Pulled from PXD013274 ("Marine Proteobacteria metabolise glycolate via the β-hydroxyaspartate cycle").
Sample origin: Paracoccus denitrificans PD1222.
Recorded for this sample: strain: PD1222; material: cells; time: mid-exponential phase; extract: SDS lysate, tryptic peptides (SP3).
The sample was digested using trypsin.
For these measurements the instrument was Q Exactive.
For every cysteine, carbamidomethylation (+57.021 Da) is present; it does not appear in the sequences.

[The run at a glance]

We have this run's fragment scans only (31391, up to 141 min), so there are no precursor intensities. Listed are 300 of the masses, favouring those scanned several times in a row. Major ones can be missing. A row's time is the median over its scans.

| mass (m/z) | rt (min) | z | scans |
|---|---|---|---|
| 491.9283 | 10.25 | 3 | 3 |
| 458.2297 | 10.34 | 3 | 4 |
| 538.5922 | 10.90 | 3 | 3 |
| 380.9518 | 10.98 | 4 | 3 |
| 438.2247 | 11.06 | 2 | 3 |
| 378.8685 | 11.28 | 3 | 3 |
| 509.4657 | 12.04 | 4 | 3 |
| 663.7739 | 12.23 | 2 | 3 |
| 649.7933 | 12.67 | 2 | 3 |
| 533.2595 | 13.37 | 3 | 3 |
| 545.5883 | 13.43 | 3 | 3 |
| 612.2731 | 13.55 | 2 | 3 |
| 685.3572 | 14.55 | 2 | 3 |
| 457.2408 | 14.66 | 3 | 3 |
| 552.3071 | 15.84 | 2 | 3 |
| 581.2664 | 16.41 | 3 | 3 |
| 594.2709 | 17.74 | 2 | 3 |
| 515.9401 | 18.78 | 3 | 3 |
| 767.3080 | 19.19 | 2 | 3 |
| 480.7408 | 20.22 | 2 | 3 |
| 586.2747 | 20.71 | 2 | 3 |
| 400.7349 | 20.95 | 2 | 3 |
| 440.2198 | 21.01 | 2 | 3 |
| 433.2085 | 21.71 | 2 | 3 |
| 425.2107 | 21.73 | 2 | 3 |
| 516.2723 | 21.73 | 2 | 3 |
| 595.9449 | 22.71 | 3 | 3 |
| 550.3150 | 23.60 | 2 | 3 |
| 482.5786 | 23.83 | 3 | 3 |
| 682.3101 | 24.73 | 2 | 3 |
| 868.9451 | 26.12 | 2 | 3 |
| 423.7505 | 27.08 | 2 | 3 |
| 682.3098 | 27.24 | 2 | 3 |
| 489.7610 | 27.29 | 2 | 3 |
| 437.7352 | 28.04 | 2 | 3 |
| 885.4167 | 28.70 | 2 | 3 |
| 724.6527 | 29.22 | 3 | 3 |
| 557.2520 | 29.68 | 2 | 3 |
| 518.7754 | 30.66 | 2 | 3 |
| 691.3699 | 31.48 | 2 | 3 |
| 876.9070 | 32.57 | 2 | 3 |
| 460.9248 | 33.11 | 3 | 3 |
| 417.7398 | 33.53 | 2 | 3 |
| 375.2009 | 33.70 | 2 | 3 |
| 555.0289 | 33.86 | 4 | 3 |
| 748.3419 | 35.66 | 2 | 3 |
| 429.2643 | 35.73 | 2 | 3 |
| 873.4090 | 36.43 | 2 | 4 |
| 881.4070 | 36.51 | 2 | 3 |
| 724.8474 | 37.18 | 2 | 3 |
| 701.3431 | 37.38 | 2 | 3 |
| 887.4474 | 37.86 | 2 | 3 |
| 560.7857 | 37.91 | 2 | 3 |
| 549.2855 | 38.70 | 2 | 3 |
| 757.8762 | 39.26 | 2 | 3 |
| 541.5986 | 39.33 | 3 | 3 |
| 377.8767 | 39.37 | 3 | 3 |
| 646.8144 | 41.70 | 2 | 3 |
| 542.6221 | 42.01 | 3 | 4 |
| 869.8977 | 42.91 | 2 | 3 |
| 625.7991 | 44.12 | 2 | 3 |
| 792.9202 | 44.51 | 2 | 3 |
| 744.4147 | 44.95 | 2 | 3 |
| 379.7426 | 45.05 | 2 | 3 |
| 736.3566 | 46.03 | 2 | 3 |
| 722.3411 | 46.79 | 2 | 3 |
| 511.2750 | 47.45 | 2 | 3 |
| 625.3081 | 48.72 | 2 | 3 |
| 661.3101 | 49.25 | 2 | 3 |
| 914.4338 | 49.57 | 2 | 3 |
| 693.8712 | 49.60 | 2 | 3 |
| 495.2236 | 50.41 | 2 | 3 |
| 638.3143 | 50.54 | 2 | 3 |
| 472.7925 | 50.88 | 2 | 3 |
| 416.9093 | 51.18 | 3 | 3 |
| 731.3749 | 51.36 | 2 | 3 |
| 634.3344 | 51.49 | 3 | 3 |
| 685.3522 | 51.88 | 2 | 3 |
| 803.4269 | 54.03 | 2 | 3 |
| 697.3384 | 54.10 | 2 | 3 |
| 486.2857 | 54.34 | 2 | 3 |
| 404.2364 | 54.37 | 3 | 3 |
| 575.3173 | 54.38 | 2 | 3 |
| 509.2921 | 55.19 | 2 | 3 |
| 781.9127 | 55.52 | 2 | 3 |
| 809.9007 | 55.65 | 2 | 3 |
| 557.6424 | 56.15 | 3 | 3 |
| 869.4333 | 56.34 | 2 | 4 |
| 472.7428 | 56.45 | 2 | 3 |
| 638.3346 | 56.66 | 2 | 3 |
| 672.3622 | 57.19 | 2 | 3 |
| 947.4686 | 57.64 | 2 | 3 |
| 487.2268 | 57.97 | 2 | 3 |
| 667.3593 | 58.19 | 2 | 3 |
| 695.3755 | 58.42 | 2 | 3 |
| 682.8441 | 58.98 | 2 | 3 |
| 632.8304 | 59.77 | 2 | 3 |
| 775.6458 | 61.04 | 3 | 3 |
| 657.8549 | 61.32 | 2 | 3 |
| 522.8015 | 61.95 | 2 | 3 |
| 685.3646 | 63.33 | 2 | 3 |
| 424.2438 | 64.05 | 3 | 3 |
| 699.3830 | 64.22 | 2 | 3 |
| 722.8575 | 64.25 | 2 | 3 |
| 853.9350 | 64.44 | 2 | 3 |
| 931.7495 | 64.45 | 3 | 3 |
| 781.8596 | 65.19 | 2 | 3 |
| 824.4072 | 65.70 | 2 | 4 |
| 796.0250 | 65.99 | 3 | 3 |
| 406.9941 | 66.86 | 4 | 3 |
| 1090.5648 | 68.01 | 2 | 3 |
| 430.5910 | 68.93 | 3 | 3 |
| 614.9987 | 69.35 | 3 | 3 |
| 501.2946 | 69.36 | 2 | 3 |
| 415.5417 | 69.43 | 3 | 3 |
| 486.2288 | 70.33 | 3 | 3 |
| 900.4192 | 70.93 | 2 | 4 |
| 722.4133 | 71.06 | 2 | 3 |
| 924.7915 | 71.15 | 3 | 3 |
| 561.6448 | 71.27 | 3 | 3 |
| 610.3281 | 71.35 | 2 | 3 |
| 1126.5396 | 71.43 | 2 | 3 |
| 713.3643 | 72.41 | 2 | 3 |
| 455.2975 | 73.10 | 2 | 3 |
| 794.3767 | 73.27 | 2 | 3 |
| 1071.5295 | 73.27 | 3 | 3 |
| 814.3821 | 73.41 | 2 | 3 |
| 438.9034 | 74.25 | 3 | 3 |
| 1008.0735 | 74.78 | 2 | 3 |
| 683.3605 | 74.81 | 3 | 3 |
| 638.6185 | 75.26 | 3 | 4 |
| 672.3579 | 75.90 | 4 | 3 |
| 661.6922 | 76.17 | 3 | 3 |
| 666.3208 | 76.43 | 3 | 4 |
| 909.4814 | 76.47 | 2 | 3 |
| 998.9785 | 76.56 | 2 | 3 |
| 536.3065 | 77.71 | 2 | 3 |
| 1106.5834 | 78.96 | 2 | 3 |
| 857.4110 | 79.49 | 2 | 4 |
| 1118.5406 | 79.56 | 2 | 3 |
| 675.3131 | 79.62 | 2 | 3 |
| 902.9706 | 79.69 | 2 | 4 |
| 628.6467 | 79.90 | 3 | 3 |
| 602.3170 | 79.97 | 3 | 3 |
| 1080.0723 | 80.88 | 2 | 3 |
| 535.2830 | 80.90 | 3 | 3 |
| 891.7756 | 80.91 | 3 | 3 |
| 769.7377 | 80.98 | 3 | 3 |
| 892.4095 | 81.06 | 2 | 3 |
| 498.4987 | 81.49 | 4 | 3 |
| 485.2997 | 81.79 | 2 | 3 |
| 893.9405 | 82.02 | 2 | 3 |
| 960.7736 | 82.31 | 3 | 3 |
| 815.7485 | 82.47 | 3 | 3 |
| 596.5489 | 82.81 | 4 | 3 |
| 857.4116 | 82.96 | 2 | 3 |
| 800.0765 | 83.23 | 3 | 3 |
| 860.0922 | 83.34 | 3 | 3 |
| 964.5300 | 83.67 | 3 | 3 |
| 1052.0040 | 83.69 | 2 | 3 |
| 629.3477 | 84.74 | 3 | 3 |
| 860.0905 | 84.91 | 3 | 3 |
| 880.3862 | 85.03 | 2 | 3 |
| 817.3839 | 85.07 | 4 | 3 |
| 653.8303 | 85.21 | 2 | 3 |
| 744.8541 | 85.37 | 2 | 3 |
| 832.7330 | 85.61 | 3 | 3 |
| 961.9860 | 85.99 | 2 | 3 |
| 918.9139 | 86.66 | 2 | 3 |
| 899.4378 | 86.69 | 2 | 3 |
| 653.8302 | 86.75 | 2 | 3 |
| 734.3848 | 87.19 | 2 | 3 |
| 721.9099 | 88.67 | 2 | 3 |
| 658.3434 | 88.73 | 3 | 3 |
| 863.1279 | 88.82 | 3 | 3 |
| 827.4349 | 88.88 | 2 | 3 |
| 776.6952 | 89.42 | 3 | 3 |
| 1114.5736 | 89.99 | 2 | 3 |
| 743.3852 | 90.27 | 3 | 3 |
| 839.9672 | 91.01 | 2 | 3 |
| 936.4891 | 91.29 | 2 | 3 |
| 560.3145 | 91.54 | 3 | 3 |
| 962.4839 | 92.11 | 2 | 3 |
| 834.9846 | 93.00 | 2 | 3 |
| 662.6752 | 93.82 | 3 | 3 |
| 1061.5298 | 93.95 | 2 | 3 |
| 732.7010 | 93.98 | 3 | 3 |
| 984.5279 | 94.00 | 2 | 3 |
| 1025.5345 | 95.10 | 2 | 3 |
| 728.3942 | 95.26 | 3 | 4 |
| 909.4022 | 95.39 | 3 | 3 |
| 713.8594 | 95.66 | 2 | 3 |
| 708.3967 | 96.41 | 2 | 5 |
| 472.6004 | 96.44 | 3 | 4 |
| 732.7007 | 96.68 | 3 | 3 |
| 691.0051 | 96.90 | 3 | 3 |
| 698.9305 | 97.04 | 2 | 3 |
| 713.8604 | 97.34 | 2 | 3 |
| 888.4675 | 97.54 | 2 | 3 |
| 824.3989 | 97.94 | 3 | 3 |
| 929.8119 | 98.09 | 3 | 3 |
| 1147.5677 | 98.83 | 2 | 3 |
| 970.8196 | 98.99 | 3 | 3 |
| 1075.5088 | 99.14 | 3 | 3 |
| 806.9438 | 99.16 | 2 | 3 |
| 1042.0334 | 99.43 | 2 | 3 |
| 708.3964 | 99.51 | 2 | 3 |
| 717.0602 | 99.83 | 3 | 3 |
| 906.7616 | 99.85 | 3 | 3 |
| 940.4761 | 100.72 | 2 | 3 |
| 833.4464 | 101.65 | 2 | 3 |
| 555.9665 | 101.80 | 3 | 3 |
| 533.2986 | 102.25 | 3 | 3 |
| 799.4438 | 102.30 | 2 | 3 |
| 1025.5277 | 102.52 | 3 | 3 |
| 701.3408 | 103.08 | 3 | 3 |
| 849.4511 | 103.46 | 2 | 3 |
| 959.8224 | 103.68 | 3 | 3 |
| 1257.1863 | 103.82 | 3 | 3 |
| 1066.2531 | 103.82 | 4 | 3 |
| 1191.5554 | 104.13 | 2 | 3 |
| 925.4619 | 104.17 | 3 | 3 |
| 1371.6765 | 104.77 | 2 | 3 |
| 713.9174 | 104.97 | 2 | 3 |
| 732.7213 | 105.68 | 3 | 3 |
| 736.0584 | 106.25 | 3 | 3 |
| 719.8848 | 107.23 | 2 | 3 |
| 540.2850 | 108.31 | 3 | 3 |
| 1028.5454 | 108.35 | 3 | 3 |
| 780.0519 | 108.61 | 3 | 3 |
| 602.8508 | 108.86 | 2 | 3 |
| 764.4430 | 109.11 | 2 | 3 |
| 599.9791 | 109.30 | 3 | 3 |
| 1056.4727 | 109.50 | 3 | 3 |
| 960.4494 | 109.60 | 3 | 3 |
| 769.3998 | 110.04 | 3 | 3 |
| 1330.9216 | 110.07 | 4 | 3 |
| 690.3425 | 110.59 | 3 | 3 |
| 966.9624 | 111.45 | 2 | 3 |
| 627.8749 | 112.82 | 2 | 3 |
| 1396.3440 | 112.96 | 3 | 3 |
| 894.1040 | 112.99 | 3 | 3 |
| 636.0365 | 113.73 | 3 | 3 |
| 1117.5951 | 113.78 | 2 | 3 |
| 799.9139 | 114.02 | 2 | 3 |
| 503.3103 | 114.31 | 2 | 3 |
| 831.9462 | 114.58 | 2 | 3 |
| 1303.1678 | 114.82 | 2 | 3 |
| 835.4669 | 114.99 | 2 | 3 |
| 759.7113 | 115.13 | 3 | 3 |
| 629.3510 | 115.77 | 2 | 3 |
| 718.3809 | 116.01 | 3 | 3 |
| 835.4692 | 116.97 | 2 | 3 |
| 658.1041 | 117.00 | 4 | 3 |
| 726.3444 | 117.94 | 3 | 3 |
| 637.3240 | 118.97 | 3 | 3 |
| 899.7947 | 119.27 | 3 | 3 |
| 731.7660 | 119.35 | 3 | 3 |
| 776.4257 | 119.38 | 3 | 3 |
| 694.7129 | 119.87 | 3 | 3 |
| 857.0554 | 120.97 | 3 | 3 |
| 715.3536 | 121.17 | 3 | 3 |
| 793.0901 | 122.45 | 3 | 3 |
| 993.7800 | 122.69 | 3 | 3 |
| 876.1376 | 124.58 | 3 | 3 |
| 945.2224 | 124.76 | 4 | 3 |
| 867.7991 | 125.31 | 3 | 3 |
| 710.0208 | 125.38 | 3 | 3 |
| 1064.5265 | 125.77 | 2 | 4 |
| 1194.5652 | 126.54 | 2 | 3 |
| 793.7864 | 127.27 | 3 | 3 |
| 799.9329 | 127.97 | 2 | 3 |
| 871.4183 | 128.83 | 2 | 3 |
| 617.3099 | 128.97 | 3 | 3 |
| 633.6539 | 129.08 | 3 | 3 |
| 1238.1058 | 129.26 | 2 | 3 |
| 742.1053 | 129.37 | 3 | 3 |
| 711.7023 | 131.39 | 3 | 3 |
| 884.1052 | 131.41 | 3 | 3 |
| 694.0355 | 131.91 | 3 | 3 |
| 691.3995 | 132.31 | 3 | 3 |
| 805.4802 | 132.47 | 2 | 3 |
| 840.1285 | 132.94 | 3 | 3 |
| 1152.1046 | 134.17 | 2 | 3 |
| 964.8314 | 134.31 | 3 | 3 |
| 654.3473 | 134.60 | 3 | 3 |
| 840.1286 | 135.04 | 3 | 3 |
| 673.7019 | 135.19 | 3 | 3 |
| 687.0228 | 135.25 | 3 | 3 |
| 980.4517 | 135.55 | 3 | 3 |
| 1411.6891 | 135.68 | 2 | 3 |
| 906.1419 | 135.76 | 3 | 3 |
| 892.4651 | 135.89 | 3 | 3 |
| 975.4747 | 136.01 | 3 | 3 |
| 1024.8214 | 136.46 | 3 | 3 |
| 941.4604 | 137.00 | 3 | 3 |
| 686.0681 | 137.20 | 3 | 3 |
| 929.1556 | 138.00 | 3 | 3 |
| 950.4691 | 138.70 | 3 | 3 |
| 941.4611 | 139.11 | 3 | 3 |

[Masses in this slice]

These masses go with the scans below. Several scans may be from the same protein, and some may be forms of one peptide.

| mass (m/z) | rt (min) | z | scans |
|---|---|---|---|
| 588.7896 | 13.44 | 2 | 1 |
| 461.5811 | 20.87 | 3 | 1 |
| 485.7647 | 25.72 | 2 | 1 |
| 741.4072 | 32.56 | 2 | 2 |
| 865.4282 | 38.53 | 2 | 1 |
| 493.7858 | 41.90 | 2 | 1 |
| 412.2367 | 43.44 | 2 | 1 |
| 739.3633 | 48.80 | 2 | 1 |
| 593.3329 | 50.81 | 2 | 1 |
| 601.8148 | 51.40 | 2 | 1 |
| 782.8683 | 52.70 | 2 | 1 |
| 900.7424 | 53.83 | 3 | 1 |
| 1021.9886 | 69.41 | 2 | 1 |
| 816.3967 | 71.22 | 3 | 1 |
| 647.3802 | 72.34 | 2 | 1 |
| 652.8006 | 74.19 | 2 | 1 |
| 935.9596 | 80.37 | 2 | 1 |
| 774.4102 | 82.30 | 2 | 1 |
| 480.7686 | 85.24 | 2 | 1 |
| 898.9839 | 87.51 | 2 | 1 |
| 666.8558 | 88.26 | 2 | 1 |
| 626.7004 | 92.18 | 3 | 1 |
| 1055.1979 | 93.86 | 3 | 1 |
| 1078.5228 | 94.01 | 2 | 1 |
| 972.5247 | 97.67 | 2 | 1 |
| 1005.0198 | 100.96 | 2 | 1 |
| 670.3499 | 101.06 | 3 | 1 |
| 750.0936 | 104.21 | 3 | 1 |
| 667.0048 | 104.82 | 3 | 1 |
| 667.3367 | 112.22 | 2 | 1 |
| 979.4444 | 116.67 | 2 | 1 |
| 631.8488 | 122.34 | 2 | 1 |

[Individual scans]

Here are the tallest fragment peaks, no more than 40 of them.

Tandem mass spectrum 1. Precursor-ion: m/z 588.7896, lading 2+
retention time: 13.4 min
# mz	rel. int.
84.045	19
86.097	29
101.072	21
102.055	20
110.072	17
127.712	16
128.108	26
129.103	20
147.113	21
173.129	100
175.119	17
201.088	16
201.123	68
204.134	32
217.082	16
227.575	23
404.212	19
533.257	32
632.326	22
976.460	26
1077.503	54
Proposed peptides:
  VTDTQVEAEGK: 0.99
Source protein: Alpha-2-macroglobulin domain protein (Pden_2364, A1B4L0)
Peak labels: 173.129 is a2+, 201.123 is b2+, 1077.503 is y10+, 533.257 is y5+, 204.134 is y2+, 976.460 is y9+, 632.326 is y6+, 101.072 is imm. Q, 147.113 is y1+, 129.103 is y1-H2O+, 102.055 is imm. E, 84.045 is imm. E-H2O, 404.212 is y4+, 217.082 is internal TD, 201.088 is internal EA

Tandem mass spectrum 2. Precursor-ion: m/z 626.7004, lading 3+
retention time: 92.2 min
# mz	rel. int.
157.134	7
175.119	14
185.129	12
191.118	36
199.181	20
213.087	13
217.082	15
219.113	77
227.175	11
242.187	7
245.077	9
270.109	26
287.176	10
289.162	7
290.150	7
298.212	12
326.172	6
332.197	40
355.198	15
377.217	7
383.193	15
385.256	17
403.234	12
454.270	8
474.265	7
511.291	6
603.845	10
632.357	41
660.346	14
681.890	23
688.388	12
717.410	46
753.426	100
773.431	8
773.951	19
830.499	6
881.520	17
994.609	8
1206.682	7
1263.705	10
Proposed peptides:
  FALIAVGPDLKPAAEPLR: 0.99
Source protein: Alpha-2-macroglobulin domain protein (Pden_2364, A1B4L0)
Peak labels: 753.426 is y7+, 219.113 is b2+, 717.410 is y14++, 632.357 is y12++, 332.197 is b3+, 191.118 is a2+, 270.109 is internal GPD, 681.890 is y13++, 199.181 is internal LI-CO, 773.951 is y15++, 881.520 is y8+, 385.256 is y3+, 383.193 is internal GPDL, 175.119 is y1+, 213.087 is internal PD, 185.129 is internal AL, 298.212 is internal ALI, 227.175 is internal LI, 1263.705 is y12+, 603.845 is y11++, 994.609 is y9+, 454.270 is internal PDLK, 242.187 is internal LK, 377.217 is y7++, 157.134 is internal AL-CO, 1206.682 is y11+, 326.172 is internal PDL, 830.499 is y16++

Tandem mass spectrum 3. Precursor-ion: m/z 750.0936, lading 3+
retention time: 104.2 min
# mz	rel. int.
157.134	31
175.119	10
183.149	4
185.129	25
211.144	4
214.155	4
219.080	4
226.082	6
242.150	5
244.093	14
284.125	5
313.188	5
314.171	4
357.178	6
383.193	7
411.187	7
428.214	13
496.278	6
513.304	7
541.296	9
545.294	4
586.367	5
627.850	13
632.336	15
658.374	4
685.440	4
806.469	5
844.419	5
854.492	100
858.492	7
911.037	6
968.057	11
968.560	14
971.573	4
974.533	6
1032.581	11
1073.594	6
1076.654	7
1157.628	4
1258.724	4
Proposed peptides:
  ALENLPLTAVILRPDGVEATR: 0.90
Source protein: Alpha-2-macroglobulin domain protein (Pden_2364, A1B4L0)
Peak labels: 854.492 is y16++, 157.134 is a2+, 185.129 is b2+, 632.336 is y6+, 968.560 is y18++ isotope, 244.093 is internal EN, 428.214 is b4+, 1032.581 is y19++, 968.057 is y18++, 175.119 is y1+, 541.296 is b5+, 513.304 is a5+, 411.187 is b4-NH3+, 357.178 is internal LEN, 911.037 is y17++, 226.082 is internal EN-H2O, 844.419 is y8+, 314.171 is b3+, 211.144 is internal LP, 183.149 is internal LP-CO

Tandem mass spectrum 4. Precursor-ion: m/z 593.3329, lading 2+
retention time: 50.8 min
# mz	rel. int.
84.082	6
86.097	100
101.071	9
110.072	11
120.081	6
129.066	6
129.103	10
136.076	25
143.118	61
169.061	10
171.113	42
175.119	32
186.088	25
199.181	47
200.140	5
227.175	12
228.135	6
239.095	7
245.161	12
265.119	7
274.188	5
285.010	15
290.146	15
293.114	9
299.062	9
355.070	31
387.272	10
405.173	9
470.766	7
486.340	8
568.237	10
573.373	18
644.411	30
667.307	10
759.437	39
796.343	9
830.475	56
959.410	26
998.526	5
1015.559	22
Proposed peptides:
  GLGQADASVLVR: 0.99
Source protein: Alpha-2-macroglobulin domain protein (Pden_2364, A1B4L0)
Peak labels: 86.097 is imm. L/I, 143.118 is a2+, 830.475 is y8+, 171.113 is b2+, 759.437 is y7+, 175.119 is y1+, 644.411 is y6+, 186.088 is internal GQ, 1015.559 is y10+, 573.373 is y5+, 387.272 is y3+, 101.071 is imm. Q, 486.340 is y4+, 470.766 is y9-H2O++, 228.135 is b3+, 998.526 is y10-NH3+, 274.188 is y2+, 200.140 is a3+

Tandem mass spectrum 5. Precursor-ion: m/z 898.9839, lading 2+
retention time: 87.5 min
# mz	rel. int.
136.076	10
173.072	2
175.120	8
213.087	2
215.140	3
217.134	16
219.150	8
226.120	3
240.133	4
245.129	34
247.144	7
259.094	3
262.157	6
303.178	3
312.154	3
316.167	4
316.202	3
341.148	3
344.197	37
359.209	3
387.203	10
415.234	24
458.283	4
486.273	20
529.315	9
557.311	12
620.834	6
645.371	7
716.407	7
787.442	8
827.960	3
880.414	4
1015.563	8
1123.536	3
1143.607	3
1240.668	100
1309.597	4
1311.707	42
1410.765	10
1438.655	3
Proposed peptides:
  AAPFVAPQDLAAAQSLAR: 0.99
Source protein: Alpha-2-macroglobulin domain protein (Pden_2364, A1B4L0)
Peak labels: 1240.668 is y12+, 1311.707 is y13+, 344.197 is internal PFV, 245.129 is internal PF, 415.234 is internal APFV, 486.273 is b5+, 217.134 is internal PF-CO, 557.311 is b6+, 387.203 is b4+, 1410.765 is y14+, 529.315 is a6+, 175.120 is y1+, 787.442 is y8+, 219.150 is internal FV-CO, 1015.563 is y10+, 645.371 is y6+, 247.144 is internal FV, 716.407 is y7+, 620.834 is y12++, 880.414 is b9-NH3+, 240.133 is b3+, 316.167 is internal APF, 226.120 is internal PQ, 359.209 is a4+, 827.960 is y16++, 341.148 is internal PQD, 1143.607 is y11+

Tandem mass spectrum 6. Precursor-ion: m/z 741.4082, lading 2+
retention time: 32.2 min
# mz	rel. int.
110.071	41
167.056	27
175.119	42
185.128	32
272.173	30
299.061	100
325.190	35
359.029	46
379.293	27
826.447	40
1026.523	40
Proposed peptides:
  LAASIEAPAETRPR: 0.90
Source protein: Alpha-2-macroglobulin domain protein (Pden_2364, A1B4L0)
Peak labels: 175.119 is y1+, 826.447 is y7+, 1026.523 is y9+, 325.190 is b4-H2O+, 185.128 is b2+, 272.173 is y2+

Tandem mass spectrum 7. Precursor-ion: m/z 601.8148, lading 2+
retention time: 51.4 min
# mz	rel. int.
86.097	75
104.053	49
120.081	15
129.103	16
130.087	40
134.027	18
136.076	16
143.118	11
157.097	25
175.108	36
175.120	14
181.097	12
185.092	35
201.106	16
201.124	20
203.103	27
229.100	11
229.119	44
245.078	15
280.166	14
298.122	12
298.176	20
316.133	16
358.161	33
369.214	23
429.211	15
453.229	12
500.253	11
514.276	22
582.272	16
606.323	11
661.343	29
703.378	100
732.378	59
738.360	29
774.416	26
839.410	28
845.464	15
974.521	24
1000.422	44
Proposed peptides:
  MPSLAPPAYQK: 0.99
Source protein: Uracil-DNA glycosylase-like domain-containing protein (Pden_2582, A1B575)
Peak labels: 703.378 is y6+, 86.097 is imm. L/I, 104.053 is imm. M, 130.087 is y1-NH3+, 185.092 is internal PS, 774.416 is y7+, 157.097 is internal PS-CO, 974.521 is y9+, 369.214 is internal PSLA, 201.124 is internal SL, 298.176 is internal PSL, 201.106 is a2+, 129.103 is y1-H2O+, 136.076 is imm. Y, 316.133 is b3+, 429.211 is b4+, 280.166 is internal PSL-H2O, 298.122 is b3-H2O+, 606.323 is y5+, 500.253 is b5+, 229.100 is b2+

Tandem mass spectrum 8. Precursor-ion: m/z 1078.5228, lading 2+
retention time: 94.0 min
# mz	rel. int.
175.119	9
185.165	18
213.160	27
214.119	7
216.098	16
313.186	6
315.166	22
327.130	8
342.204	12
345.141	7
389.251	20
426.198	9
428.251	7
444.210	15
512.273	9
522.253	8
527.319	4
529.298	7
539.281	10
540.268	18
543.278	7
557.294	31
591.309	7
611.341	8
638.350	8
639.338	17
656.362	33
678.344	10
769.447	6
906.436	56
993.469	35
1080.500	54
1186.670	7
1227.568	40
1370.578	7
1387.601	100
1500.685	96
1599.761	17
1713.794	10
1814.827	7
Proposed peptides:
  VLETNVICFSSPMSSDLTR: 0.99
Source protein: Uracil-DNA glycosylase-like domain-containing protein (Pden_2582, A1B575)
Peak labels: 1387.601 is y12+, 1500.685 is y13+, 906.436 is y8+, 1080.500 is y10+, 1227.568 is y11+, 993.469 is y9+, 656.362 is b6+, 557.294 is b5+, 213.160 is b2+, 315.166 is internal TNV, 389.251 is y3+, 185.165 is a2+, 540.268 is b5-NH3+, 639.338 is b6-NH3+, 1599.761 is y14+, 216.098 is internal TN, 444.210 is internal ETNV, 342.204 is b3+, 678.344 is y6+, 1713.794 is y15+, 539.281 is b5-H2O+, 175.119 is y1+, 638.350 is b6-H2O+, 327.130 is internal ETN-H2O, 345.141 is internal ETN, 591.309 is y5+, 214.119 is internal NV, 1370.578 is y12-NH3+, 529.298 is a5+, 428.251 is internal TNVI, 769.447 is b7+

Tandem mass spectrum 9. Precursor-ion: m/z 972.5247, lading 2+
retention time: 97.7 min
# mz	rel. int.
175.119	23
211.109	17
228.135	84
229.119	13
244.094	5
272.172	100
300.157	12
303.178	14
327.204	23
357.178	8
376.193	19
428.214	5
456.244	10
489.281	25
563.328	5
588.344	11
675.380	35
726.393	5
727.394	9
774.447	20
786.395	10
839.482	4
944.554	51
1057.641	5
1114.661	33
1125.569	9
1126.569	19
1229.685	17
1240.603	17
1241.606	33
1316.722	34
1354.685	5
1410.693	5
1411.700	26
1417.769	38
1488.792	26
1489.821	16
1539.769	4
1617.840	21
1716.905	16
Proposed peptides:
  VQVEATSDGLGLVSVLSNR: 0.99
Source protein: Alpha-2-macroglobulin domain protein (Pden_2364, A1B4L0)
Peak labels: 228.135 is b2+, 944.554 is y9+, 1417.769 is y14+, 675.380 is y6+, 1316.722 is y13+, 1114.661 is y11+, 1488.792 is y15+, 489.281 is y4+, 327.204 is b3+, 175.119 is y1+, 1617.840 is y16+, 774.447 is y7+, 376.193 is y3+, 211.109 is b2-NH3+, 1229.685 is y12+, 1716.905 is y17+, 229.119 is internal VE, 300.157 is internal VEA, 588.344 is y5+, 456.244 is b4+, 357.178 is internal QVE, 1057.641 is y10+, 428.214 is internal QVEA

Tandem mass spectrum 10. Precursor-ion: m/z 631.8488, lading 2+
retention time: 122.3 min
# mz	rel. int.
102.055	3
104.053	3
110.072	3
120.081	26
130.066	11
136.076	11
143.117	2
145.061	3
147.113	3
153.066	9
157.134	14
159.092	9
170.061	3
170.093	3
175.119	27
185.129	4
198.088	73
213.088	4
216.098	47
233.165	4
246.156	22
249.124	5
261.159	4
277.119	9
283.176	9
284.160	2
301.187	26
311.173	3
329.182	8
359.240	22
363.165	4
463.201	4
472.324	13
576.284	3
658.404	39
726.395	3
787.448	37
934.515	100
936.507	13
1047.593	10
Proposed peptides:
  GSAIFEWLLAR: 0.99
Source protein: Uracil-DNA glycosylase-like domain-containing protein (Pden_2582, A1B575)
Peak labels: 934.515 is y7+, 198.088 is b3-H2O+, 216.098 is b3+, 658.404 is y5+, 787.448 is y6+, 175.119 is y1+, 120.081 is imm. F, 301.187 is a4+, 246.156 is y2+, 359.240 is y3+, 157.134 is internal AI-CO, 472.324 is y4+, 1047.593 is y8+, 159.092 is imm. W, 277.119 is internal FE, 329.182 is b4+, 249.124 is internal FE-CO, 233.165 is internal IF-CO, 261.159 is internal IF, 185.129 is internal AI, 463.201 is internal FEW, 145.061 is b2+, 102.055 is imm. E, 311.173 is b4-H2O+, 576.284 is internal IFEW

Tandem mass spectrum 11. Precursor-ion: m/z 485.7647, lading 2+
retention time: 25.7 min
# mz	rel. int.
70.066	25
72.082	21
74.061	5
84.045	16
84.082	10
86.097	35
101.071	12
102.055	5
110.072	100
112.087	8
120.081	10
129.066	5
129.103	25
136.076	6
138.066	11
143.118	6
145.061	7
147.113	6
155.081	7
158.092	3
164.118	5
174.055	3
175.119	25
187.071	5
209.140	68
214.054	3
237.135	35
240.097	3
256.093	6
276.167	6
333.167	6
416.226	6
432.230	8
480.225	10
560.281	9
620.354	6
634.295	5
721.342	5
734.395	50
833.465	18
Proposed peptides:
  HVNALFNR: 0.99
Source protein: Uracil-DNA glycosylase-like domain-containing protein (Pden_2582, A1B575)
Peak labels: 110.072 is imm. H, 209.140 is a2+, 734.395 is y6+, 86.097 is imm. L/I, 237.135 is b2+, 175.119 is y1+, 72.082 is imm. V, 833.465 is y7+, 120.081 is imm. F, 112.087 is imm. R-NH3, 620.354 is y5+, 333.167 is b3-H2O+, 158.092 is y1-NH3+

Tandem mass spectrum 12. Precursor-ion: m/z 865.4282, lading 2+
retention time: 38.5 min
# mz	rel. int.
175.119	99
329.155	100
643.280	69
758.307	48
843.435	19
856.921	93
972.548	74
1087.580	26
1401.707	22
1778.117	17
Proposed peptides:
  RGDQADDLVQQTVER: 0.90
Source protein: RNA polymerase, sigma-24 subunit, ECF subfamily (Pden_4558, A1BAS7)
Peak labels: 329.155 is b3+, 175.119 is y1+, 856.921 is p-NH3++, 972.548 is y8+, 643.280 is b6+, 758.307 is b7+, 1087.580 is y9+, 1401.707 is y12+

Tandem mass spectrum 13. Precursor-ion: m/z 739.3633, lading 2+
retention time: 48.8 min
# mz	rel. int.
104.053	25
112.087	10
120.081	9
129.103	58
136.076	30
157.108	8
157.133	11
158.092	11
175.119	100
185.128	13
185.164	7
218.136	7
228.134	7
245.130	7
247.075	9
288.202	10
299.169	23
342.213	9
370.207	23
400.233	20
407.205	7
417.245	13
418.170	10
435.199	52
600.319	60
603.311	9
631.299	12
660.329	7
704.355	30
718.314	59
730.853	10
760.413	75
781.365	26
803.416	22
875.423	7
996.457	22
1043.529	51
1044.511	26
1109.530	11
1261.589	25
Proposed peptides:
  YDRPADWTNLAR: 0.90
Source protein: Alpha-2-macroglobulin domain protein (Pden_2364, A1B4L0)
Peak labels: 175.119 is y1+, 760.413 is y6+, 600.319 is y10++, 718.314 is b6+, 435.199 is b3+, 1043.529 is y9+, 136.076 is imm. Y, 299.169 is internal NLA, 185.128 is internal LA, 158.092 is y1-NH3+, 157.133 is internal LA-CO, 418.170 is b3-NH3+, 112.087 is imm. R-NH3, 730.853 is p-NH3++, 342.213 is y3-NH3+, 157.108 is y1-H2O+, 407.205 is a3+, 228.134 is internal NL

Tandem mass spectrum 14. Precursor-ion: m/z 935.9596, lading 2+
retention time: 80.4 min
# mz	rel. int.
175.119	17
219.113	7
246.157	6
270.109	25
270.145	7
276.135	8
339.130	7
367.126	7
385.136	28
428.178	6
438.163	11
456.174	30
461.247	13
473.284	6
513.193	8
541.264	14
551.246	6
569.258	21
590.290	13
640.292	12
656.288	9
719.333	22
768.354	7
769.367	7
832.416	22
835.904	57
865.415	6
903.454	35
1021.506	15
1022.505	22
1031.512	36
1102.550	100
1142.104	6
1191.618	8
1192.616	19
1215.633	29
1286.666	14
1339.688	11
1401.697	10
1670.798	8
Proposed peptides:
  LSPGDDAIAQALEESQAR: 0.99
Source protein: Alpha-2-macroglobulin domain protein (Pden_2364, A1B4L0)
Peak labels: 1102.550 is y10+, 835.904 is y16++, 1031.512 is y9+, 903.454 is y8+, 456.174 is internal PGDDA, 1215.633 is y11+, 385.136 is internal PGDD, 270.109 is internal PGD, 832.416 is y7+, 719.333 is y6+, 569.258 is internal PGDDAI, 175.119 is y1+, 1286.666 is y12+, 590.290 is y5+, 461.247 is y4+, 1401.697 is y13+, 656.288 is b7+, 1670.798 is y16+, 769.367 is b8+, 246.157 is y2+

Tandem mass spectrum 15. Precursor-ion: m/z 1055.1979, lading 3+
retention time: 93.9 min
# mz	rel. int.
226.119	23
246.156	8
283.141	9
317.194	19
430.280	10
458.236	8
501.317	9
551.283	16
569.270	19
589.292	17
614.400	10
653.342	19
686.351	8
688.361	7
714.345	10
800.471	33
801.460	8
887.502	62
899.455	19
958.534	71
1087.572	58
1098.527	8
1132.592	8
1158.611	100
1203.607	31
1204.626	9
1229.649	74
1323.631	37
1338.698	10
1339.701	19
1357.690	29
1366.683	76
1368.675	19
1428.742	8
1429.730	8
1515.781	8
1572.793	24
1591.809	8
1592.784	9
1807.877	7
Proposed peptides:
  SFPALHPPLGADYPQGSAQAAEASGELALAAR: 0.99
Source protein: Alpha-2-macroglobulin domain protein (Pden_2364, A1B4L0)
Peak labels: 1158.611 is y12+, 1366.683 is b13+, 1229.649 is y13+, 958.534 is y10+, 887.502 is y9+, 1087.572 is y11+, 1323.631 is b27-NH3++, 800.471 is y8+, 1203.607 is b12+, 1357.690 is y14+, 1572.793 is y17+, 226.119 is internal PQ, 569.270 is internal PQGSAQ, 653.342 is b6+, 1339.701 is y14-H2O+, 899.455 is y19++, 317.194 is y3+, 551.283 is internal PPLGAD, 614.400 is y6+, 430.280 is y4+, 283.141 is internal PQG, 501.317 is y5+, 1515.781 is y16+, 1591.809 is b15+, 246.156 is y2+, 1428.742 is y15+

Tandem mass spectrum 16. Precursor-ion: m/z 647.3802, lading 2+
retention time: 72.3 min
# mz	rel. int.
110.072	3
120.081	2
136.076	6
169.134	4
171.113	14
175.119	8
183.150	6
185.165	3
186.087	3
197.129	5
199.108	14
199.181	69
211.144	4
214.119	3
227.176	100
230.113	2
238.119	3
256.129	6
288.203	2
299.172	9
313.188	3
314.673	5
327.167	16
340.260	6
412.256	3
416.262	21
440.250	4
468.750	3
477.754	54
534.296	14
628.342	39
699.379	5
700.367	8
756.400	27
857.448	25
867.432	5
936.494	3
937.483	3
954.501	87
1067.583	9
Proposed peptides:
  LILPTGAPDGALR: 0.99
Source protein: Alpha-2-macroglobulin domain protein (Pden_2364, A1B4L0)
Peak labels: 227.176 is b2+, 954.501 is y10+, 199.181 is a2+, 477.754 is y10++, 628.342 is y6+, 756.400 is y8+, 857.448 is y9+, 416.262 is y4+, 327.167 is internal PTGA, 199.108 is internal PT, 171.113 is internal PT-CO, 534.296 is y11++, 1067.583 is y11+, 175.119 is y1+, 340.260 is b3+, 256.129 is internal PTG, 183.150 is internal LP-CO, 699.379 is y7+, 314.673 is y6++, 211.144 is internal LP, 468.750 is y10-H2O++, 936.494 is y10-H2O+, 937.483 is y10-NH3+, 238.119 is internal PTG-H2O, 288.203 is y2+, 230.113 is internal TGA

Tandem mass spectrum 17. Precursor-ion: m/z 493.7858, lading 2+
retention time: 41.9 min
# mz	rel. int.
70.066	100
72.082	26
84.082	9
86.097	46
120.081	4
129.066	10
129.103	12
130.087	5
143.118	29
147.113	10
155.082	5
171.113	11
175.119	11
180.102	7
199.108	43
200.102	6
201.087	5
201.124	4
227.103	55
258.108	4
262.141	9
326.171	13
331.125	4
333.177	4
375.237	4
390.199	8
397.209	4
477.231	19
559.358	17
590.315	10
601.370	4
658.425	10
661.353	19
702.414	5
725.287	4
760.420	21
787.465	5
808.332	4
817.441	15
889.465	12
Proposed peptides:
  AGAEVALISR: 0.99
Source protein: Alpha-2-macroglobulin domain protein (Pden_2364, A1B4L0)
Peak labels: 86.097 is imm. L/I, 72.082 is imm. V, 559.358 is y5+, 175.119 is y1+, 658.425 is y6+, 129.066 is b2+, 200.102 is b3+, 787.465 is y7+, 375.237 is y3+, 258.108 is internal GAE

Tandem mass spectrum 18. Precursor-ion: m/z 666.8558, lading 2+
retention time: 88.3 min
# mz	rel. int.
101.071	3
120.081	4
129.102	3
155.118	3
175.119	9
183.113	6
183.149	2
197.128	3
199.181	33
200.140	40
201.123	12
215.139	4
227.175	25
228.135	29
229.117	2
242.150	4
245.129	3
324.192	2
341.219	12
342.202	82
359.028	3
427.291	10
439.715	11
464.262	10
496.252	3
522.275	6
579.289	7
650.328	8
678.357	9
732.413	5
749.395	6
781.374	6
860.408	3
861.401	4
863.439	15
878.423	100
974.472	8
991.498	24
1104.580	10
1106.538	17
Proposed peptides:
  ILDIPMGTVMSR: 0.99
Source protein: RNA polymerase, sigma-24 subunit, ECF subfamily (Pden_4558, A1BAS7)
Peak labels: 878.423 is y8+, 342.202 is b3+, 199.181 is a2+, 227.175 is b2+, 991.498 is y9+, 1106.538 is y10+, 201.123 is internal TV, 439.715 is y8++, 175.119 is y1+, 650.328 is y6+, 974.472 is y9-NH3+, 781.374 is y7+, 183.113 is internal TV-H2O, 861.401 is y8-NH3+, 860.408 is y8-H2O+, 496.252 is y9++, 229.117 is internal LD, 324.192 is b3-H2O+

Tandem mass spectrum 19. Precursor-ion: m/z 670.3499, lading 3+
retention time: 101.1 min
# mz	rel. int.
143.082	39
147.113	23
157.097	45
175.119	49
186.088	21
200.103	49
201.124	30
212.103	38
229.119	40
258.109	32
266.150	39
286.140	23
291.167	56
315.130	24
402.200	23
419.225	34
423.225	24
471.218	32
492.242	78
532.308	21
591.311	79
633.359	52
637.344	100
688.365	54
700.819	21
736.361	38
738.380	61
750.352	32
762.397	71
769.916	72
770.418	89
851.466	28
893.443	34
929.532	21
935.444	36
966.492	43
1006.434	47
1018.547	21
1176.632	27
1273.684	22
Proposed peptides:
  GVEGQPPAPPIDLFVTTDR: 0.99
Source protein: Alpha-2-macroglobulin domain protein (Pden_2364, A1B4L0)
Peak labels: 637.344 is y11++, 770.418 is y14++ isotope, 591.311 is y5+, 492.242 is y4+, 769.916 is y14++, 738.380 is y6+, 175.119 is y1+, 157.097 is b2+, 966.492 is y8+, 229.119 is internal VE, 266.150 is internal PPA, 736.361 is b8+, 471.218 is b5+, 201.124 is internal VT, 851.466 is y7+, 1176.632 is y10+, 315.130 is internal EGQ, 423.225 is internal PPID, 286.140 is b3+, 1273.684 is y11+, 186.088 is internal GQ

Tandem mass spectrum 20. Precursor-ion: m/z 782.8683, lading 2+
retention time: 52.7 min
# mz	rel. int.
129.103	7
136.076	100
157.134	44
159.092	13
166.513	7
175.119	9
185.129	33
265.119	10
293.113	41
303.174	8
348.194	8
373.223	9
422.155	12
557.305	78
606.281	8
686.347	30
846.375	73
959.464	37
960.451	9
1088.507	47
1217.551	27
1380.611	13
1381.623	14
Proposed peptides:
  ALYEELCEPSPTR: 0.99
Source protein: Uracil-DNA glycosylase-like domain-containing protein (Pden_2582, A1B575)
Peak labels: 136.076 is imm. Y, 557.305 is y5+, 846.375 is y7+, 1088.507 is y9+, 157.134 is a2+, 293.113 is internal YE, 959.464 is y8+, 185.129 is b2+, 686.347 is y6+, 1217.551 is y10+, 1381.623 is y11+ isotope, 1380.611 is y11+, 422.155 is internal YEE, 265.119 is internal YE-CO, 175.119 is y1+, 373.223 is y3+, 606.281 is b5+, 348.194 is b3+

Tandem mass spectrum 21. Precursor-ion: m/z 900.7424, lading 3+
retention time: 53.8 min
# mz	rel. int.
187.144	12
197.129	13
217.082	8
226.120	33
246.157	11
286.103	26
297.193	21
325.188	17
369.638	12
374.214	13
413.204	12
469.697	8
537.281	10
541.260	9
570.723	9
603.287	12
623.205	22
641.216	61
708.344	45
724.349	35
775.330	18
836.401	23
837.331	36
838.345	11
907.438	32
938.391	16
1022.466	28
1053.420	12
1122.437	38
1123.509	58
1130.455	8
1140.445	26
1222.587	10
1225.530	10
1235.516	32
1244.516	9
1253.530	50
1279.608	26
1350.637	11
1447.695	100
Proposed peptides:
  HDDDSAPVTDSLPAGVTDAQGNYQAR: 0.99
Source protein: Alpha-2-macroglobulin domain protein (Pden_2364, A1B4L0)
Peak labels: 1447.695 is y14+, 641.216 is b6+, 1123.509 is y10+, 1253.530 is b12+, 708.344 is y6+, 1122.437 is b11-H2O+, 837.331 is b8+, 724.349 is y14++, 226.120 is internal PAG, 907.438 is y8+, 1235.516 is b12-H2O+, 1022.466 is y9+, 1140.445 is b11+, 1279.608 is y12+, 836.401 is y7+, 623.205 is b6-H2O+, 325.188 is internal PAGV, 938.391 is b9+, 197.129 is internal PV, 374.214 is y3+, 603.287 is y11-NH3++, 369.638 is b7++, 1053.420 is b10+, 413.204 is internal PVTD, 246.157 is y2+, 1350.637 is y13+, 1222.587 is y11+, 1225.530 is a12+, 537.281 is y4+, 570.723 is b11++, 541.260 is internal PAGVTD, 217.082 is internal TD, 469.697 is b9++

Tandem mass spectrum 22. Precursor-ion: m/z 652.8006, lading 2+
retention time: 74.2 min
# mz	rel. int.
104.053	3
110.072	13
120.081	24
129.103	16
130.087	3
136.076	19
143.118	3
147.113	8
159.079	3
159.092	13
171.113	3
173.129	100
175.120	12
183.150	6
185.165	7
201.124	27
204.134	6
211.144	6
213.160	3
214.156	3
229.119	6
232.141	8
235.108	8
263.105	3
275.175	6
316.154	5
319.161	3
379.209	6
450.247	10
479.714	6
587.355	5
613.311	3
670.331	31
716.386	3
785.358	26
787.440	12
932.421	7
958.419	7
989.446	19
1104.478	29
Proposed peptides:
  SLDGFDGYAFGR: 0.99
Source protein: Alpha-2-macroglobulin domain protein (Pden_2364, A1B4L0)
Peak labels: 173.129 is a2+, 670.331 is y6+, 1104.478 is y10+, 201.124 is b2+, 785.358 is y7+, 120.081 is imm. F, 136.076 is imm. Y, 989.446 is y9+, 175.120 is y1+, 450.247 is y4+, 235.108 is internal YA, 232.141 is y2+, 932.421 is y8+, 379.209 is y3+, 229.119 is internal LD, 316.154 is b3+, 263.105 is internal FD, 613.311 is y5+

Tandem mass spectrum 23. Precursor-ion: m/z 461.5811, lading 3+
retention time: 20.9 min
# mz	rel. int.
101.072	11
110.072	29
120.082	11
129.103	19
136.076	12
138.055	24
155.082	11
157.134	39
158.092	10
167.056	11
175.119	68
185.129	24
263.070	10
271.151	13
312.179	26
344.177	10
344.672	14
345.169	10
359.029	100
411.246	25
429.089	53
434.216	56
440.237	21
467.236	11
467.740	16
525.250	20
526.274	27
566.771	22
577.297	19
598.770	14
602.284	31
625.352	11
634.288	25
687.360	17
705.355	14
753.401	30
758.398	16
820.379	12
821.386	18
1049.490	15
Proposed peptides:
  NRYPVGAVDHVR: 0.99
Source protein: Uracil-DNA glycosylase-like domain-containing protein (Pden_2582, A1B575)
Peak labels: 175.119 is y1+, 434.216 is b3+, 753.401 is y7+, 110.072 is imm. H, 526.274 is y4+, 411.246 is y3+, 687.360 is b6+, 758.398 is b7+, 271.151 is b2+, 136.076 is imm. Y, 158.092 is y1-NH3+
Probably co-isolated: IAM(ox)DLDQHQHR [z=3] - 185.129 is b2+, 312.179 is y2+, 440.237 is y3+, 577.297 is y4+, 705.355 is y5+, 820.379 is y6+

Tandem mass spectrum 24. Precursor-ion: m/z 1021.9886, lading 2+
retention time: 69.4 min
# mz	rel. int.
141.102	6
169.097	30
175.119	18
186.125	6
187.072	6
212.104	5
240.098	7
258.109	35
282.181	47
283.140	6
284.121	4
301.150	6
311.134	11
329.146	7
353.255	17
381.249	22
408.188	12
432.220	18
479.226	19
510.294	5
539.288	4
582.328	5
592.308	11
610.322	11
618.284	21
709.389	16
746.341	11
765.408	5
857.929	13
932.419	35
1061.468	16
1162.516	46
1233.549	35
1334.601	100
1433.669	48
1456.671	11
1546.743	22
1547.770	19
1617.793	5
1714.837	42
Proposed peptides:
  EGAAPALVTATEWQGEGAER: 0.99
Source protein: Alpha-2-macroglobulin domain protein (Pden_2364, A1B4L0)
Peak labels: 1334.601 is y12+, 1433.669 is y13+, 282.181 is internal PAL, 1162.516 is y10+, 1714.837 is y16+, 1233.549 is y11+, 258.109 is b3+, 932.419 is y8+, 169.097 is internal AP, 381.249 is internal PALV, 1546.743 is y14+, 618.284 is y6+, 479.226 is b6-H2O+, 432.220 is y4+, 175.119 is y1+, 709.389 is b8+, 1061.468 is y9+, 857.929 is y16++, 408.188 is b5-H2O+, 610.322 is b7+, 746.341 is y7+, 311.134 is b4-H2O+, 592.308 is b7-H2O+, 240.098 is b3-H2O+, 329.146 is b4+, 141.102 is internal AP-CO, 301.150 is a4+, 187.072 is b2+, 1617.793 is y15+, 582.328 is a7+

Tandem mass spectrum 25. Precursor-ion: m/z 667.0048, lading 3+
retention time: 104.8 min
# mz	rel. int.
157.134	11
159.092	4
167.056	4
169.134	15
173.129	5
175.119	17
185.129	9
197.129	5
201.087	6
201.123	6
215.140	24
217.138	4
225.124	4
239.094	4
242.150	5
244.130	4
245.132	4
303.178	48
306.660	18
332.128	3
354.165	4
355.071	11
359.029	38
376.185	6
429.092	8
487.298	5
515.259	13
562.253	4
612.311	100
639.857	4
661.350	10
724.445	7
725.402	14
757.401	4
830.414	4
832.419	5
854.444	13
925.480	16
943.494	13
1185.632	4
Proposed peptides:
  LMLQSVEAAMAELPPDQR: 0.99
Source protein: RNA polymerase, sigma-24 subunit, ECF subfamily (Pden_4558, A1BAS7)
Peak labels: 612.311 is y5+, 303.178 is y2+, 306.660 is y5++, 175.119 is y1+, 925.480 is y8+, 725.402 is y6+, 515.259 is y4+, 854.444 is y7+, 943.494 is b9+, 201.087 is internal EA, 242.150 is internal LQ, 245.132 is b2+, 217.138 is a2+, 332.128 is internal MAE

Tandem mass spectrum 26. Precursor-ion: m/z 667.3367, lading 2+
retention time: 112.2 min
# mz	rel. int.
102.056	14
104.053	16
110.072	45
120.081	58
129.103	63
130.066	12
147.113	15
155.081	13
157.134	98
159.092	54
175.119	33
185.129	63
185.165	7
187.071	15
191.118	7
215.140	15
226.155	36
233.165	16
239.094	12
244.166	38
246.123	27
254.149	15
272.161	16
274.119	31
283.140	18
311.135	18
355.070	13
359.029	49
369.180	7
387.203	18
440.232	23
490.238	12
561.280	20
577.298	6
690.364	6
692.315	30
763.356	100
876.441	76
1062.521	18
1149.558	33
Proposed peptides:
  ALSWLAMAWER: 0.99
Source protein: Alpha-2-macroglobulin domain protein (Pden_2364, A1B4L0)
Peak labels: 763.356 is y6+, 157.134 is a2+, 876.441 is y7+, 185.129 is b2+, 159.092 is imm. W, 244.166 is a3+, 175.119 is y1+, 1149.558 is y9+, 274.119 is internal SW, 692.315 is y5+, 246.123 is internal SW-CO, 440.232 is b4-H2O+, 561.280 is y4+, 387.203 is internal LSW, 1062.521 is y8+, 104.053 is imm. M, 272.161 is b3+, 254.149 is b3-H2O+, 102.056 is imm. E, 490.238 is y3+

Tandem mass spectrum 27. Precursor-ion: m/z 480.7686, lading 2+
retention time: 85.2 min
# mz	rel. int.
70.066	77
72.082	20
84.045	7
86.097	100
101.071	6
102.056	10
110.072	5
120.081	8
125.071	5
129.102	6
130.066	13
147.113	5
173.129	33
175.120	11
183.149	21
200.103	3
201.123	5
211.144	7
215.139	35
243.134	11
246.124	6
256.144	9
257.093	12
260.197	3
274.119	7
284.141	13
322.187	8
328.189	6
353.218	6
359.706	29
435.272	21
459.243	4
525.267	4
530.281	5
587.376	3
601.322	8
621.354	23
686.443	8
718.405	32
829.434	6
Proposed peptides:
  LEPWLFR: 0.99
Source protein: RNA polymerase, sigma-24 subunit, ECF subfamily (Pden_4558, A1BAS7)
Peak labels: 86.097 is imm. L/I, 70.066 is imm. P, 215.139 is a2+, 718.405 is y5+, 359.706 is y5++, 621.354 is y4+, 435.272 is y3+, 284.141 is internal PW, 243.134 is b2+, 175.120 is y1+, 102.056 is imm. E, 256.144 is internal PW-CO, 120.081 is imm. F, 322.187 is y2+, 84.045 is imm. E-H2O, 829.434 is y6-H2O+

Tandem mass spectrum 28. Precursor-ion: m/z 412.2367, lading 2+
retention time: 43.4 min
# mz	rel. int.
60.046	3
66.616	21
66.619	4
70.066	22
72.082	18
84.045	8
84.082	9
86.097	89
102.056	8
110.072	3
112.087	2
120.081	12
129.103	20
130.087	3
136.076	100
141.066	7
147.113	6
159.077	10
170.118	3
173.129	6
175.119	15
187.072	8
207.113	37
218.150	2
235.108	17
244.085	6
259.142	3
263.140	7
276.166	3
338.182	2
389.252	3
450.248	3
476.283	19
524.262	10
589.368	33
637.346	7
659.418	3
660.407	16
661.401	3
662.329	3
Proposed peptides:
  YALSLTR: 0.99
Source protein: RNA polymerase, sigma-24 subunit, ECF subfamily (Pden_4558, A1BAS7)
Peak labels: 136.076 is imm. Y, 86.097 is imm. L/I, 207.113 is a2+, 589.368 is y5+, 476.283 is y4+, 235.108 is b2+, 660.407 is y6+, 175.119 is y1+, 259.142 is y2-NH3+, 389.252 is y3+, 60.046 is imm. S, 276.166 is y2+, 112.087 is imm. R-NH3

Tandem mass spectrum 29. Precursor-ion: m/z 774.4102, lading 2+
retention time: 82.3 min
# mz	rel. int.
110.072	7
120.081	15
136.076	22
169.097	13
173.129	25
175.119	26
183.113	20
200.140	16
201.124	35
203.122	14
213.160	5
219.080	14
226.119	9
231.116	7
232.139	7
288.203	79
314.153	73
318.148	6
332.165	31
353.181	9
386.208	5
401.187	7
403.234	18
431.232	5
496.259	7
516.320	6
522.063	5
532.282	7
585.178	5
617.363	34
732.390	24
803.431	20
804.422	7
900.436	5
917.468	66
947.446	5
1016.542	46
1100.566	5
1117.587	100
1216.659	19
Proposed peptides:
  LSMVTVNADTIDLR: 0.99
Source protein: Alpha-2-macroglobulin domain protein (Pden_2364, A1B4L0)
Peak labels: 1117.587 is y10+, 288.203 is y2+, 314.153 is b3-H2O+, 917.468 is y8+, 1016.542 is y9+, 201.124 is b2+, 617.363 is y5+, 332.165 is b3+, 175.119 is y1+, 173.129 is a2+, 732.390 is y6+, 803.431 is y7+, 183.113 is b2-H2O+, 1216.659 is y11+, 403.234 is y3+, 219.080 is internal SM, 203.122 is internal MV-CO, 532.282 is b5+, 231.116 is internal MV, 516.320 is y4+, 318.148 is internal SMV, 1100.566 is y10-NH3+, 900.436 is y8-NH3+, 431.232 is b4+, 386.208 is y3-NH3+

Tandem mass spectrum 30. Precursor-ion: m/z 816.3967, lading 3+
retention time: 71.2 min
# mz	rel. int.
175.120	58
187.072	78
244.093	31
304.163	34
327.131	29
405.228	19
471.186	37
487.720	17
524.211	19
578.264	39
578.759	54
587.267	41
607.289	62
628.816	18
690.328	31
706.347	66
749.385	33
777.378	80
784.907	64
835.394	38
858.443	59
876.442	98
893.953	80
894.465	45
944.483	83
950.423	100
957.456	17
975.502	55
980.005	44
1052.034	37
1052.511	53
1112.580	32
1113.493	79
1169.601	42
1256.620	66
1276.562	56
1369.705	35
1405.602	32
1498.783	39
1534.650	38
Proposed peptides:
  GEGTGSATAFAGALSGHVVATTAEER: 0.99
Source protein: Alpha-2-macroglobulin domain protein (Pden_2364, A1B4L0)
Peak labels: 950.423 is b11+, 876.442 is y8+, 944.483 is y19++, 893.953 is y18++, 777.378 is y7+, 187.072 is b2+, 1256.620 is y12+, 706.347 is y6+, 784.907 is y16++, 858.443 is y17++, 175.120 is y1+, 975.502 is y9+, 980.005 is y20++, 1169.601 is y11+, 587.267 is y5-H2O+, 1052.034 is y22++, 471.186 is b6-H2O+, 1369.705 is y13+, 304.163 is y2+, 749.385 is y15++, 1112.580 is y10+, 244.093 is b3+, 327.131 is b4-H2O+, 628.816 is y12++

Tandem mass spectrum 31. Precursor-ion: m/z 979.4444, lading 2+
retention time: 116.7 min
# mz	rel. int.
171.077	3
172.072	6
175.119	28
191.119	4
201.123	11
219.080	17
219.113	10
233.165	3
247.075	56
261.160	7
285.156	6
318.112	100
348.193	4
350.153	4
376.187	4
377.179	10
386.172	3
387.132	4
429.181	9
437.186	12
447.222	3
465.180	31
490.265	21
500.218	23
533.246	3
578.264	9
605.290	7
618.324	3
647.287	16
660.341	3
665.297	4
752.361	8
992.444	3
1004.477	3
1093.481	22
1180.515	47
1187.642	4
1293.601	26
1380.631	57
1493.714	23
Proposed peptides:
  DMAFLSLSDPEFDLSDR: 0.99
Source protein: Alpha-2-macroglobulin domain protein (Pden_2364, A1B4L0)
Peak labels: 318.112 is b3+, 1380.631 is y12+, 247.075 is b2+, 1180.515 is y10+, 465.180 is b4+, 175.119 is y1+, 1293.601 is y11+, 1493.714 is y13+, 1093.481 is y9+, 490.265 is y4+, 219.080 is a2+, 647.287 is b6-H2O+, 437.186 is a4+, 201.123 is internal LS, 219.113 is internal AF, 377.179 is y3+, 578.264 is b5+, 752.361 is y6+, 605.290 is y5+, 261.160 is internal FL, 350.153 is internal MAF, 665.297 is b6+, 376.187 is internal FDL, 348.193 is internal FLS, 191.119 is internal AF-CO, 233.165 is internal FL-CO

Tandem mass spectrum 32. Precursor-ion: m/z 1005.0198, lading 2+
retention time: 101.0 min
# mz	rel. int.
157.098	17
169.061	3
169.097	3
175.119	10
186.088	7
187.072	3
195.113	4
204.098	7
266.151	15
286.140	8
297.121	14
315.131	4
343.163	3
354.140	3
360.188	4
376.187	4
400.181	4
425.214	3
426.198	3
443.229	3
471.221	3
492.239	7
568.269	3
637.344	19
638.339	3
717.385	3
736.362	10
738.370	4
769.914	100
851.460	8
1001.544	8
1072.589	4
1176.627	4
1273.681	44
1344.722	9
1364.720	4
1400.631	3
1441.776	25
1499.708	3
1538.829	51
The same neutral mass as scan 19, in a different charge state and at about the same time. Recurring here: that scan's y1+, y4+, y6+, y7+, y10+, y11+, y11++ and y14++.
Proposed peptides:
  GVEGQPPAPPIDLFVTTDR: 0.99
Source protein: Alpha-2-macroglobulin domain protein (Pden_2364, A1B4L0)
Peak labels: 769.914 is y14++, 1538.829 is y14+, 1273.681 is y11+, 1441.776 is y13+, 637.344 is y11++, 157.098 is b2+, 266.151 is internal PPA, 297.121 is internal EGQ-H2O, 175.119 is y1+, 736.362 is b8+, 1344.722 is y12+, 286.140 is b3+, 851.460 is y7+, 186.088 is internal GQ, 492.239 is y4+, 315.131 is internal EGQ, 1176.627 is y10+, 195.113 is internal PP, 738.370 is y6+, 376.187 is internal DLF, 568.269 is b6+, 343.163 is b4+, 169.097 is internal PA, 169.061 is internal EG-H2O, 471.221 is b5+, 443.229 is a5+, 187.072 is internal EG

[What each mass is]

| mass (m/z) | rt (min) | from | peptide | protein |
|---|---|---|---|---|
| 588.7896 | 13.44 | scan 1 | VTDTQVEAEGK | Alpha-2-macroglobulin domain protein (A1B4L0) |
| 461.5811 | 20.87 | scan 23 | NRYPVGAVDHVR | Uracil-DNA glycosylase-like domain-containing protein (A1B575) |
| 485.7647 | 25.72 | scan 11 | HVNALFNR | Uracil-DNA glycosylase-like domain-containing protein (A1B575) |
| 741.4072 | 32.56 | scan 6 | LAASIEAPAETRPR | Alpha-2-macroglobulin domain protein (A1B4L0) |
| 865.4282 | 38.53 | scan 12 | RGDQADDLVQQTVER | RNA polymerase, sigma-24 subunit, ECF subfamily (A1BAS7) |
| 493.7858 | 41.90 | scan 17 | AGAEVALISR | Alpha-2-macroglobulin domain protein (A1B4L0) |
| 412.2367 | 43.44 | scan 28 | YALSLTR | RNA polymerase, sigma-24 subunit, ECF subfamily (A1BAS7) |
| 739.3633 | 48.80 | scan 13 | YDRPADWTNLAR | Alpha-2-macroglobulin domain protein (A1B4L0) |
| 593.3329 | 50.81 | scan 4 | GLGQADASVLVR | Alpha-2-macroglobulin domain protein (A1B4L0) |
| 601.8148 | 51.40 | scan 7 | MPSLAPPAYQK | Uracil-DNA glycosylase-like domain-containing protein (A1B575) |
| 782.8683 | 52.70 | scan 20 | ALYEELCEPSPTR | Uracil-DNA glycosylase-like domain-containing protein (A1B575) |
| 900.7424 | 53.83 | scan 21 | HDDDSAPVTDSLPAGVTDAQGNYQAR | Alpha-2-macroglobulin domain protein (A1B4L0) |
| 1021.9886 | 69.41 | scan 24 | EGAAPALVTATEWQGEGAER | Alpha-2-macroglobulin domain protein (A1B4L0) |
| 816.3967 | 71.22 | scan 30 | GEGTGSATAFAGALSGHVVATTAEER | Alpha-2-macroglobulin domain protein (A1B4L0) |
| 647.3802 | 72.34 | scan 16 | LILPTGAPDGALR | Alpha-2-macroglobulin domain protein (A1B4L0) |
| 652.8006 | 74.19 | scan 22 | SLDGFDGYAFGR | Alpha-2-macroglobulin domain protein (A1B4L0) |
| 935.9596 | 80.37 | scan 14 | LSPGDDAIAQALEESQAR | Alpha-2-macroglobulin domain protein (A1B4L0) |
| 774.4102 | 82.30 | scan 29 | LSMVTVNADTIDLR | Alpha-2-macroglobulin domain protein (A1B4L0) |
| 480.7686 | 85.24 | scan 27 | LEPWLFR | RNA polymerase, sigma-24 subunit, ECF subfamily (A1BAS7) |
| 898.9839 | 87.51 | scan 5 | AAPFVAPQDLAAAQSLAR | Alpha-2-macroglobulin domain protein (A1B4L0) |
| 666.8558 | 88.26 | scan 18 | ILDIPMGTVMSR | RNA polymerase, sigma-24 subunit, ECF subfamily (A1BAS7) |
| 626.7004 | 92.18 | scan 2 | FALIAVGPDLKPAAEPLR | Alpha-2-macroglobulin domain protein (A1B4L0) |
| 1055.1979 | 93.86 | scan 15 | SFPALHPPLGADYPQGSAQAAEASGELALAAR | Alpha-2-macroglobulin domain protein (A1B4L0) |
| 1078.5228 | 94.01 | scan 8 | VLETNVICFSSPMSSDLTR | Uracil-DNA glycosylase-like domain-containing protein (A1B575) |
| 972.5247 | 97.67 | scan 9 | VQVEATSDGLGLVSVLSNR | Alpha-2-macroglobulin domain protein (A1B4L0) |
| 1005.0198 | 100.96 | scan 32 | GVEGQPPAPPIDLFVTTDR | Alpha-2-macroglobulin domain protein (A1B4L0) |
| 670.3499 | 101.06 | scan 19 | GVEGQPPAPPIDLFVTTDR | Alpha-2-macroglobulin domain protein (A1B4L0) |
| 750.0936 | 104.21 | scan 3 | ALENLPLTAVILRPDGVEATR | Alpha-2-macroglobulin domain protein (A1B4L0) |
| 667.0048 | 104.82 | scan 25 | LMLQSVEAAMAELPPDQR | RNA polymerase, sigma-24 subunit, ECF subfamily (A1BAS7) |
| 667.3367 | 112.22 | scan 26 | ALSWLAMAWER | Alpha-2-macroglobulin domain protein (A1B4L0) |
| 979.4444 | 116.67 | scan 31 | DMAFLSLSDPEFDLSDR | Alpha-2-macroglobulin domain protein (A1B4L0) |
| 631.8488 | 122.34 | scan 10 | GSAIFEWLLAR | Uracil-DNA glycosylase-like domain-containing protein (A1B575) |

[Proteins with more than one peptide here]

- Scans 1, 2, 3, 4, 5, 6, 9, 13, 14, 15, 16, 17, 19, 21, 22, 24, 26, 29, 30, 31 and 32: 20 peptides of Alpha-2-macroglobulin domain protein (Pden_2364, A1B4L0). These scans cover residues 85-110, 119-168, 177-188, 225-235, 252-269, 274-284, 383-396, 523-532, 559-578, 582-617, 639-659, 760-797, 861-878, 984-1002, 1068-1081, 1141-1153 and 1213-1224 of its 1833 residues.
- Scans 7, 8, 10, 11, 20 and 23: 6 peptides of Uracil-DNA glycosylase-like domain-containing protein (Pden_2582, A1B575). These scans cover residues 21-40, 47-59, 76-94, 100-110 and 140-150 of its 171 residues.
- Scans 12, 18, 25, 27 and 28: 5 peptides of RNA polymerase, sigma-24 subunit, ECF subfamily (Pden_4558, A1BAS7). These scans cover residues 19-40, 54-60, 101-118 and 137-148 of its 163 residues.